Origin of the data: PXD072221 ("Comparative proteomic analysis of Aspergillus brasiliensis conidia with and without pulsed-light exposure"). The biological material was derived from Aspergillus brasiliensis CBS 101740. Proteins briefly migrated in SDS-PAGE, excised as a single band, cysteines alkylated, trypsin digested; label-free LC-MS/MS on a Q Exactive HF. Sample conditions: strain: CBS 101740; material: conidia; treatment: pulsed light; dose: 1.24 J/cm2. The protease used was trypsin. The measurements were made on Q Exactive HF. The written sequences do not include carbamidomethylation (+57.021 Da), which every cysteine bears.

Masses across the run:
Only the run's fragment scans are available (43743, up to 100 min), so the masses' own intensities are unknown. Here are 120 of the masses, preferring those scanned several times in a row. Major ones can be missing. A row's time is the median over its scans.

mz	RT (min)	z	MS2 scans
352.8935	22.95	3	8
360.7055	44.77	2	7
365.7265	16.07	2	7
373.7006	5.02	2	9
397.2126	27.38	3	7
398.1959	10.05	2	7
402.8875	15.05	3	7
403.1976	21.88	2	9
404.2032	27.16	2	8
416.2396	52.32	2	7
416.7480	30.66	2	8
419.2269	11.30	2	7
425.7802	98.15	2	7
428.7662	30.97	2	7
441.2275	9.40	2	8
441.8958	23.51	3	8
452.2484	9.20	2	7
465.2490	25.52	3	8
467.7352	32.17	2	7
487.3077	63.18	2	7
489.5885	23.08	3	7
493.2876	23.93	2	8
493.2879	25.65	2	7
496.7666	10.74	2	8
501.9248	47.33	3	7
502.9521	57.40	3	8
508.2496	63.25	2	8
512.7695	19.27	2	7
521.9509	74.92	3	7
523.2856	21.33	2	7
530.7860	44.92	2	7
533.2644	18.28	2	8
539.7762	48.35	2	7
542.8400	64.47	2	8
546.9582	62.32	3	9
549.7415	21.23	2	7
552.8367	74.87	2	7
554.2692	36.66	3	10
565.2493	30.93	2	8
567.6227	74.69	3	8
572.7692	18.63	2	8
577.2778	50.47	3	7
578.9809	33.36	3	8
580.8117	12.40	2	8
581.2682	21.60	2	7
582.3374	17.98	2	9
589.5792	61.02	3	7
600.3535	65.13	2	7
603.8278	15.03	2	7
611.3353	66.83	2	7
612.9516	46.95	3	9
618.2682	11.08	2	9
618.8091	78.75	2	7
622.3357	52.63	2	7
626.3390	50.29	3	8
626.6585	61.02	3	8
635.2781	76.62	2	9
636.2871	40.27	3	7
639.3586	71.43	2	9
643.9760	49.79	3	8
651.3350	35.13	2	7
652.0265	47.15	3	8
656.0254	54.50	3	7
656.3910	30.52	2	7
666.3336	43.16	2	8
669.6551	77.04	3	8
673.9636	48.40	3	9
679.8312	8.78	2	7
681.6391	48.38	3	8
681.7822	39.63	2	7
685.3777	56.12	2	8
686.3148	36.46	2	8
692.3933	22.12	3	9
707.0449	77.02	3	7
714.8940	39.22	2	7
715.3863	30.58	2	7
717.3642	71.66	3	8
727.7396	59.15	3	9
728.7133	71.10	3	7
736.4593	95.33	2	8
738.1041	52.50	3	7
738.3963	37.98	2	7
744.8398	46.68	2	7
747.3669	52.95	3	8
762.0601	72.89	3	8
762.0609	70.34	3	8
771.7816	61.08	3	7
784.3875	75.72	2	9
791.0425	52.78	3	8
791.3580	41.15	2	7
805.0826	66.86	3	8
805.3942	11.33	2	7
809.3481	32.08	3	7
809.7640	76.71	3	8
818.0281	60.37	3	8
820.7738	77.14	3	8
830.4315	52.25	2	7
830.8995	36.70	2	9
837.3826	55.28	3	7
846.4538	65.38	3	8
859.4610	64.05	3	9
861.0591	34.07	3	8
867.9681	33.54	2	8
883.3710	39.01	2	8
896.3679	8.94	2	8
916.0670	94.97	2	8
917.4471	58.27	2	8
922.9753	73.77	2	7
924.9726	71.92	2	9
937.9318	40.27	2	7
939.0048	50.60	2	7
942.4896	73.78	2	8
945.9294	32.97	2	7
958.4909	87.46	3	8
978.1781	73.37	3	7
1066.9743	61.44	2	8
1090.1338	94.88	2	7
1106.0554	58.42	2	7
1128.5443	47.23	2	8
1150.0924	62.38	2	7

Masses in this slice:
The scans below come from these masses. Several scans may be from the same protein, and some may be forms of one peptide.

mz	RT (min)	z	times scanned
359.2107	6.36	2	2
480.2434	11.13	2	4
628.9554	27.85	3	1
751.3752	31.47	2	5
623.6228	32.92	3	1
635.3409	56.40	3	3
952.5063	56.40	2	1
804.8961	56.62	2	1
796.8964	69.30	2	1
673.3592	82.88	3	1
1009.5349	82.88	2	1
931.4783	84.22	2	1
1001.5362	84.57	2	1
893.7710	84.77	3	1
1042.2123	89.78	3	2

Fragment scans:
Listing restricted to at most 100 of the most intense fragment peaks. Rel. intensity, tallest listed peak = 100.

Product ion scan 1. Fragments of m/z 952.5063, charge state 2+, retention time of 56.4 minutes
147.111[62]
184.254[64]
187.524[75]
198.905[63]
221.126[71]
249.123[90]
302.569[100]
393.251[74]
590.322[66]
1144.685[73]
Top hit: FTGYQYGGRPLGITFVK
Confidence in the match: 90%
Source protein: RRM domain-containing protein (ASPBRDRAFT_121603, A0A1L9UNF0)
Peaks accounted for:
  147.111 y1
  393.251 y3
  1144.685 y11
  249.123 b2
  221.126 a2

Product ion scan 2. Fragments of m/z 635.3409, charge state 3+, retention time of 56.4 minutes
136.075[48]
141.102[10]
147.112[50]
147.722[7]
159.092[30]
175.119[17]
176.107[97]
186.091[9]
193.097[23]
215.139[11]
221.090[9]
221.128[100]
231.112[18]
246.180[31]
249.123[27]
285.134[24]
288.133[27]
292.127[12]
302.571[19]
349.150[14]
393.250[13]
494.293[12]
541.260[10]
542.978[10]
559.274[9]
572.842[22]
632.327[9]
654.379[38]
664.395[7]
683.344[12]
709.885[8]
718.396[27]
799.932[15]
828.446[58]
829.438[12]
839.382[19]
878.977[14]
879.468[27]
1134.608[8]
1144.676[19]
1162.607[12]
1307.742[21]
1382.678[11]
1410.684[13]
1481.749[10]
The same neutral mass as scan 1, in a different charge state and at about the same time. Shared peaks include scan 1's b2, y1, y3 and y11.
Top hit: FTGYQYGGRPLGITFVK
Confidence in the match: 99%
Source protein: RRM domain-containing protein (ASPBRDRAFT_121603, A0A1L9UNF0)
Peaks accounted for:
  147.112 y1
  246.180 y2
  393.250 y3
  494.293 y4
  664.395 y6
  1144.676 y11
  572.842 y11++
  1307.742 y12
  654.379 y12++
  718.396 y13++
  799.932 y14++
  828.446 y15++
  878.977 y16++
  249.123 b2
  879.468 b16++
  709.885 y13-NH3++
  231.112 b2-H2O
  288.133 b3-H2O
  221.128 a2
  193.097 internal GY-CO
  215.139 internal IT
  221.090 internal GY
  292.127 internal YQ
  349.150 internal GYQ
  136.075 imm(Y)

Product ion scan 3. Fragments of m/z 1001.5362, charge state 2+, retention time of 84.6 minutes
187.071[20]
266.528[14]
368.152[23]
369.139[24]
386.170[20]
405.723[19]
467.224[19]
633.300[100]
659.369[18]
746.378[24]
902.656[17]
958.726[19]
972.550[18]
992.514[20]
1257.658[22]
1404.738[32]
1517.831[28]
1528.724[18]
Top hit: QAGEVIFADVLLLPNGMSK
Confidence in the match: 90%
Source protein: RRM domain-containing protein (ASPBRDRAFT_121603, A0A1L9UNF0)
Peaks accounted for:
  633.300 y6
  746.378 y7
  972.550 y9
  1404.738 y13
  1517.831 y14
  386.170 b4
  368.152 b4-H2O
  369.139 b4-NH3
  467.224 b5-H2O
  992.514 parent-H2O++
  187.071 internal GE

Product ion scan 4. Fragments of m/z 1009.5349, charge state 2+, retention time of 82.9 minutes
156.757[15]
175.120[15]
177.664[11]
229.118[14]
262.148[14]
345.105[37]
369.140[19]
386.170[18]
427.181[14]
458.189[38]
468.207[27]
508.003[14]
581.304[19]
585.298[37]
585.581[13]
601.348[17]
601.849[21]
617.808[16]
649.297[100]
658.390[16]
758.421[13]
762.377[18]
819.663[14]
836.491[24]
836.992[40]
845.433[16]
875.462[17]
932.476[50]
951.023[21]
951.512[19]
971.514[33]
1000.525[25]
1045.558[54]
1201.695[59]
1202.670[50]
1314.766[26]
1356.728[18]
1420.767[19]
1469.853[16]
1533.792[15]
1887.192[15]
Compared with scan 3, the neutral mass is about 16.00 Da heavier. The peaks in common include scan 3's b4. Shifted by that mass: that scan's y6 to 649.297, y7 to 762.377.
Top hit: QAGEVIFADVLLLPNGM(ox)SK
Confidence in the match: 90%
Source protein: RRM domain-containing protein (ASPBRDRAFT_121603, A0A1L9UNF0)
Peaks accounted for:
  649.297 y6
  762.377 y7
  875.462 y8
  1420.767 y13
  386.170 b4
  585.298 y6-CH4SO
  971.514 y9-NH3
  758.421 y14-H2O++
  369.140 b4-NH3
  468.207 b5-NH3
  581.304 b6-NH3
  1000.525 parent-H2O++

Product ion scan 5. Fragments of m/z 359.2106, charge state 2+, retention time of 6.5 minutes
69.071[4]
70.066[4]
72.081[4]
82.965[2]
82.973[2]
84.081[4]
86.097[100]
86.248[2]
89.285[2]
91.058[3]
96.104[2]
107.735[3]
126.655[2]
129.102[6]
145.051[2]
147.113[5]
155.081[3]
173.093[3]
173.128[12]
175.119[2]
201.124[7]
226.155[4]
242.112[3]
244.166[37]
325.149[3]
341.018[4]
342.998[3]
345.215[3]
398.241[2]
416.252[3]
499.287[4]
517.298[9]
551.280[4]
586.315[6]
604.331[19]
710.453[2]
Top hit: ISTATPK
Confidence in the match: 99%
Source protein: RRM domain-containing protein (ASPBRDRAFT_137633, A0A1L9U4K3)
Peaks accounted for:
  147.113 y1
  244.166 y2
  345.215 y3
  416.252 y4
  517.298 y5
  604.331 y6
  201.124 b2
  129.102 y1-H2O
  226.155 y2-H2O
  398.241 y4-H2O
  499.287 y5-H2O
  586.315 y6-H2O
  173.128 a2
  155.081 internal TA-H2O
  173.093 internal TA
  70.066 imm(P)
  84.081 imm(K-NH3)
  86.097 imm(L/I)

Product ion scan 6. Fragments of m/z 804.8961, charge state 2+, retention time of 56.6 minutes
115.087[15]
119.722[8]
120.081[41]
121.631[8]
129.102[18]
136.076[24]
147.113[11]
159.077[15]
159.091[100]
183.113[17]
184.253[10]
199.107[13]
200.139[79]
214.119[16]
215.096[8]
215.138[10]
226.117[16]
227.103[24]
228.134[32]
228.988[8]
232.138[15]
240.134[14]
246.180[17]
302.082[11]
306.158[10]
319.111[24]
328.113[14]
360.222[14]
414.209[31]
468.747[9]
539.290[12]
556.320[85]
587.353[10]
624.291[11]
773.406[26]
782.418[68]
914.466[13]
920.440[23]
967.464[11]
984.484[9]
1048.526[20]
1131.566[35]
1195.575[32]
Top hit: NLWFQM(ox)GEQVNVK
Confidence in the match: 99%
Source protein: RRM domain-containing protein (ASPBRDRAFT_137633, A0A1L9U4K3)
Peaks accounted for:
  147.113 y1
  246.180 y2
  360.222 y3
  587.353 y5
  773.406 y7
  920.440 y8
  1048.526 y9
  1195.575 y10
  228.134 b2
  414.209 b3
  129.102 y1-H2O
  200.139 a2
  214.119 internal VN
  120.081 imm(F)
  159.091 imm(W)

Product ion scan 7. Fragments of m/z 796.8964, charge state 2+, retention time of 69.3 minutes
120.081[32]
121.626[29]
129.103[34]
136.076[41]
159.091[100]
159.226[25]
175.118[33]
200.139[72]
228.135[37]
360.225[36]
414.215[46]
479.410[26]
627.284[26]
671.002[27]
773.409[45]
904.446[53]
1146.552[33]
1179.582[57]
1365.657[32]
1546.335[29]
Relative to scan 6, the neutral mass is about 16.00 Da lighter. Recurring here: scan 6's b2, b3, y3 and y7. Moved by the same mass: scan 6's y8 to 904.446, y10 to 1179.582.
Top hit: NLWFQMGEQVNVK
Confidence in the match: 90%
Source protein: RRM domain-containing protein (ASPBRDRAFT_137633, A0A1L9U4K3)
Peaks accounted for:
  360.225 y3
  773.409 y7
  904.446 y8
  1179.582 y10
  1365.657 y11
  228.135 b2
  414.215 b3
  129.103 y1-H2O
  200.139 a2
  120.081 imm(F)
  159.091 imm(W)

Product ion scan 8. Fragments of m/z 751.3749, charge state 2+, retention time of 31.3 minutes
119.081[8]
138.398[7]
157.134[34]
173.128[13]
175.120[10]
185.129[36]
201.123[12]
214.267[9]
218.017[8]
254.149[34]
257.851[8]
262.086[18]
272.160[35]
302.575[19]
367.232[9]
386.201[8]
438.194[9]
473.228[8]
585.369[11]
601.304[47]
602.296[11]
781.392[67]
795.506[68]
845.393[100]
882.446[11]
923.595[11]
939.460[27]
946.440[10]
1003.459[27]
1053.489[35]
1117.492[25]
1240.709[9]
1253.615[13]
Top hit: ALSLNGTPM(ox)PNTNR
Confidence in the match: 99%
Source protein: RRM domain-containing protein (ASPBRDRAFT_137633, A0A1L9U4K3)
Peaks accounted for:
  175.120 y1
  601.304 y5
  845.393 y7
  946.440 y8
  1003.459 y9
  1117.492 y10
  185.129 b2
  272.160 b3
  781.392 y7-CH4SO
  882.446 y8-CH4SO
  939.460 y9-CH4SO
  1253.615 y12-CH4SO
  254.149 b3-H2O
  367.232 b4-H2O
  157.134 a2
  173.128 internal LS-CO
  201.123 internal LS
  386.201 internal LNGT

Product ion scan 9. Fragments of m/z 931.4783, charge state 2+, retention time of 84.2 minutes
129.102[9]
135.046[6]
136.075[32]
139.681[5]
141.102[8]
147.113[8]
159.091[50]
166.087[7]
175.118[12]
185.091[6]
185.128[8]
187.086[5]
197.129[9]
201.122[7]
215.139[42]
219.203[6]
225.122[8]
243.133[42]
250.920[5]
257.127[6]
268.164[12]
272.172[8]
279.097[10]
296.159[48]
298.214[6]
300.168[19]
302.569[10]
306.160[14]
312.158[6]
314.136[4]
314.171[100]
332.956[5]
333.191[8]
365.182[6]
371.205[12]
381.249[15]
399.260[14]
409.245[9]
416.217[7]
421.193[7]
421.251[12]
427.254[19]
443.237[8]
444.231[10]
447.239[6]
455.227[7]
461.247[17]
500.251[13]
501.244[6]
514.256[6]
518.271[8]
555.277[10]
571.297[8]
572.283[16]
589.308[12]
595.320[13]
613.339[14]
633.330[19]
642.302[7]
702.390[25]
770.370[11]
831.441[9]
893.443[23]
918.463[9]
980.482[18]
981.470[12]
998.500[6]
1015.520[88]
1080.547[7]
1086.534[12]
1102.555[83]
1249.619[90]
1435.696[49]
Top hit: EIALWFSPSELQQWK
Confidence in the match: 99%
Source protein: Nucleoside diphosphate kinase (ASPBRDRAFT_57053, A0A1L9UCF2)
Peaks accounted for:
  147.113 y1
  333.191 y2
  461.247 y3
  589.308 y4
  702.390 y5
  831.441 y6
  918.463 y7
  1015.520 y8
  1102.555 y9
  1249.619 y10
  1435.696 y11
  243.133 b2
  314.171 b3
  427.254 b4
  613.339 b5
  129.102 y1-H2O
  443.237 y3-H2O
  571.297 y4-H2O
  572.283 y4-NH3
  998.500 y8-NH3
  225.122 b2-H2O
  296.159 b3-H2O
  409.245 b4-H2O
  595.320 b5-H2O
  215.139 a2
  399.260 a4
  185.091 internal SP
  185.128 internal IA
  298.214 internal IAL
  300.168 internal LW
  314.136 internal PSE
  371.205 internal ALW
  447.239 internal LWF
  555.277 internal PSELQ
  159.091 imm(W)

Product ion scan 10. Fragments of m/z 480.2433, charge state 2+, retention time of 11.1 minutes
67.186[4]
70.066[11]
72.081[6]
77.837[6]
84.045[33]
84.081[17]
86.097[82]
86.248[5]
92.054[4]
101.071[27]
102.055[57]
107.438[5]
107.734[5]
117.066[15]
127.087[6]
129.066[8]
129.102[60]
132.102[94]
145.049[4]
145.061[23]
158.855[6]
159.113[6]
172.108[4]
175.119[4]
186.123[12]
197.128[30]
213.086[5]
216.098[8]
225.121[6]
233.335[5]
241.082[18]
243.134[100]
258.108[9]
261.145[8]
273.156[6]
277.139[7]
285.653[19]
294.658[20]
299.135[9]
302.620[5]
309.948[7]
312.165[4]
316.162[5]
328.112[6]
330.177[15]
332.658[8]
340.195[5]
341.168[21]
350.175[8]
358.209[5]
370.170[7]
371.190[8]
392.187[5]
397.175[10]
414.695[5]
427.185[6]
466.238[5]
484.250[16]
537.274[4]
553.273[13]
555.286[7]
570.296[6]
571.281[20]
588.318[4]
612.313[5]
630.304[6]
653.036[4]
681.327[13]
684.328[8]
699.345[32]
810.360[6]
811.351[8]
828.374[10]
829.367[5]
Top hit: SGKGPGSQEL
Confidence in the match: 99%
Source protein: Histone H2A (ASPBRDRAFT_37647, A0A1L9V393)
Peaks accounted for:
  132.102 y1
  261.145 y2
  630.304 y6
  145.061 b2
  273.156 b3
  330.177 b4
  484.250 b6
  571.281 b7
  699.345 b8
  350.175 b8++
  828.374 b9
  414.695 b9++
  243.134 y2-H2O
  371.190 y3-H2O
  312.165 b4-H2O
  466.238 b6-H2O
  553.273 b7-H2O
  277.139 b7-H2O++
  681.327 b8-H2O
  341.168 b8-H2O++
  811.351 b9-NH3
  117.066 a2
  186.123 internal GK
  216.098 internal SQ
  258.108 internal QE
  299.135 internal GPGS
  340.195 internal GKGP
  370.170 internal PGSQ
  70.066 imm(P)
  84.045 imm(E-H2O)
  84.081 imm(K-NH3)
  86.097 imm(L/I)
  101.071 imm(Q)
  102.055 imm(E)

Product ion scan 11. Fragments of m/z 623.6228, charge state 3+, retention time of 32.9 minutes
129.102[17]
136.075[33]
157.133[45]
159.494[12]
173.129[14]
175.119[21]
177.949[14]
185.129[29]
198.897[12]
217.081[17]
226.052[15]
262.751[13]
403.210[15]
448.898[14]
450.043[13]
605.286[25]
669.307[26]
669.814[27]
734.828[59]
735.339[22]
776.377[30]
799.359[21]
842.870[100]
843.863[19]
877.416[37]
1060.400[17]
Top hit: ALSEMQGVYCGNRPMR
Confidence in the match: 90%
Source protein: RRM domain-containing protein (ASPBRDRAFT_137633, A0A1L9U4K3)
Peaks accounted for:
  175.119 y1
  403.210 y3
  605.286 y10++
  669.307 y11++
  734.828 y12++
  799.359 y13++
  842.870 y14++
  185.129 b2
  157.133 a2
  217.081 internal SE
  136.075 imm(Y)
  669.814 y11++ isotope

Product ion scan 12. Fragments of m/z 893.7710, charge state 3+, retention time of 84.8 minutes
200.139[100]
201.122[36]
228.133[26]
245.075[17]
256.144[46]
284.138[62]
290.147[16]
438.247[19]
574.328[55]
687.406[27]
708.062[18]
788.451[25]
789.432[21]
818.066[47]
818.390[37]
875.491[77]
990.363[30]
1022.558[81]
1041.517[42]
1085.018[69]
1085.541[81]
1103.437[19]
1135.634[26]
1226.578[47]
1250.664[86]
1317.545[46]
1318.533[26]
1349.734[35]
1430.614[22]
Top hit: NLPWSTCNEDLVDLFSTIGKVDR
Confidence in the match: 99%
Source protein: RRM domain-containing protein (ASPBRDRAFT_121603, A0A1L9UNF0)
Peaks accounted for:
  290.147 y2
  574.328 y5
  687.406 y6
  788.451 y7
  875.491 y8
  438.247 y8++
  1022.558 y9
  1135.634 y10
  1250.664 y11
  1349.734 y12
  789.432 y14++
  1041.517 y18++
  1085.018 y19++
  1226.578 y21++
  228.133 b2
  200.139 a2
  245.075 internal ED
  256.144 internal PW-CO
  284.138 internal PW

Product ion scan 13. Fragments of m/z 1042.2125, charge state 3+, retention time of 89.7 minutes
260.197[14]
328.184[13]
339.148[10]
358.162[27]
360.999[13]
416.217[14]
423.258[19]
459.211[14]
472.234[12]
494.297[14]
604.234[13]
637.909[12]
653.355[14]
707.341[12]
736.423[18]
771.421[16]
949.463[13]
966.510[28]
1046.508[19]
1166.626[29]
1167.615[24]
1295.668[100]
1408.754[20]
Top hit: VLDELTLTKADLEM(ox)QIESLTEELAYLK
Confidence in the match: 90%
Source protein: Keratin, type I cytoskeletal 10 (KRT10, P13645, Homo sapiens) (or a close relative), a common contaminant
Peaks accounted for:
  260.197 y2
  423.258 y3
  494.297 y4
  736.423 y6
  966.510 y8
  1166.626 y10
  1295.668 y11
  1408.754 y12
  328.184 b3
  653.355 b6-H2O
  358.162 internal LDE

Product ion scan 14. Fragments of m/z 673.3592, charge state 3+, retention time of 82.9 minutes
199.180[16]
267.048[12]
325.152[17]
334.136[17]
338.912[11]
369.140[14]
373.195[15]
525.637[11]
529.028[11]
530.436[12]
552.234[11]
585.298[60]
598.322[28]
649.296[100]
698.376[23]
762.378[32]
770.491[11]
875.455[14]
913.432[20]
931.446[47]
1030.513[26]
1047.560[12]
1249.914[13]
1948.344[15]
The same neutral mass as scan 4, in a different charge state and at about the same time. Recurring here: scan 4's y6, y7 and y8.
Top hit: QAGEVIFADVLLLPNGM(ox)SK
Confidence in the match: 90%
Source protein: RRM domain-containing protein (ASPBRDRAFT_121603, A0A1L9UNF0)
Peaks accounted for:
  552.234 y5
  649.296 y6
  325.152 y6++
  762.378 y7
  875.455 y8
  598.322 b6
  931.446 b9
  1030.513 b10
  585.298 y6-CH4SO
  698.376 y7-CH4SO
  369.140 b4-NH3
  913.432 b9-H2O
  334.136 internal FAD

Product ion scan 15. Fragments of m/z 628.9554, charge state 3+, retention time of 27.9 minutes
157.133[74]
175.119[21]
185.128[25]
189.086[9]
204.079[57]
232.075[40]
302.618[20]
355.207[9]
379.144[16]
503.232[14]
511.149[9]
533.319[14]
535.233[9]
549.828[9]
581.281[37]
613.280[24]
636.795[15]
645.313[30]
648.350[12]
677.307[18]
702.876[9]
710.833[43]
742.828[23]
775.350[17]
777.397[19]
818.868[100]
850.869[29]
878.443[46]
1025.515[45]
Compared with scan 11, the neutral mass is about 16.00 Da heavier. Recurring here: scan 11's b2 and y1. Shifted by that mass, divided by the ion's charge: scan 11's y10++ to 613.280, y11++ to 677.307, y12++ to 742.828, y14++ to 850.869.
Top hit: ALSEMQGVYCGNRPM(ox)R
Confidence in the match: 90%
Source protein: RRM domain-containing protein (ASPBRDRAFT_137633, A0A1L9U4K3)
Peaks accounted for:
  175.119 y1
  535.233 y8++
  613.280 y10++
  677.307 y11++
  742.828 y12++
  850.869 y14++
  185.128 b2
  355.207 y3-CH4SO
  581.281 y10-CH4SO++
  645.313 y11-CH4SO++
  710.833 y12-CH4SO++
  818.868 y14-CH4SO++
  157.133 a2

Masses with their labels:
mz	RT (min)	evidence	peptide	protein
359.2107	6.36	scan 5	ISTATPK	RRM domain-containing protein (A0A1L9U4K3)
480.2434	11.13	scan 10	SGKGPGSQEL	Histone H2A (A0A1L9V393)
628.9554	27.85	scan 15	ALSEMQGVYCGNRPM(ox)R	RRM domain-containing protein (A0A1L9U4K3)
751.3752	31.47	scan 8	ALSLNGTPM(ox)PNTNR	RRM domain-containing protein (A0A1L9U4K3)
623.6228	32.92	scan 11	ALSEMQGVYCGNRPMR	RRM domain-containing protein (A0A1L9U4K3)
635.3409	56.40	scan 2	FTGYQYGGRPLGITFVK	RRM domain-containing protein (A0A1L9UNF0)
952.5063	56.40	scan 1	FTGYQYGGRPLGITFVK	RRM domain-containing protein (A0A1L9UNF0)
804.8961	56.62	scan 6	NLWFQM(ox)GEQVNVK	RRM domain-containing protein (A0A1L9U4K3)
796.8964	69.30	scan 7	NLWFQMGEQVNVK	RRM domain-containing protein (A0A1L9U4K3)
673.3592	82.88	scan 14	QAGEVIFADVLLLPNGM(ox)SK	RRM domain-containing protein (A0A1L9UNF0)
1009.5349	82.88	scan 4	QAGEVIFADVLLLPNGM(ox)SK	RRM domain-containing protein (A0A1L9UNF0)
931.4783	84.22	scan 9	EIALWFSPSELQQWK	Nucleoside diphosphate kinase (A0A1L9UCF2)
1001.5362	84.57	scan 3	QAGEVIFADVLLLPNGMSK	RRM domain-containing protein (A0A1L9UNF0)
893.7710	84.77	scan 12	NLPWSTCNEDLVDLFSTIGKVDR	RRM domain-containing protein (A0A1L9UNF0)
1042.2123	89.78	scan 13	VLDELTLTKADLEM(ox)QIESLTEELAYLK	KRT10 of Homo sapiens (or a close relative), a contaminant

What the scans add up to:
- Scans 1, 2, 3, 4, 12 and 14: 3 peptides of RRM domain-containing protein (ASPBRDRAFT_121603, A0A1L9UNF0). These scans cover residues 129-147, 390-412 and 444-460 of its 487 residues.
- Scans 5, 6, 7, 8, 11 and 15: 4 peptides of RRM domain-containing protein (ASPBRDRAFT_137633, A0A1L9U4K3). These scans cover residues 84-96, 124-137 and 219-241 of its 403 residues.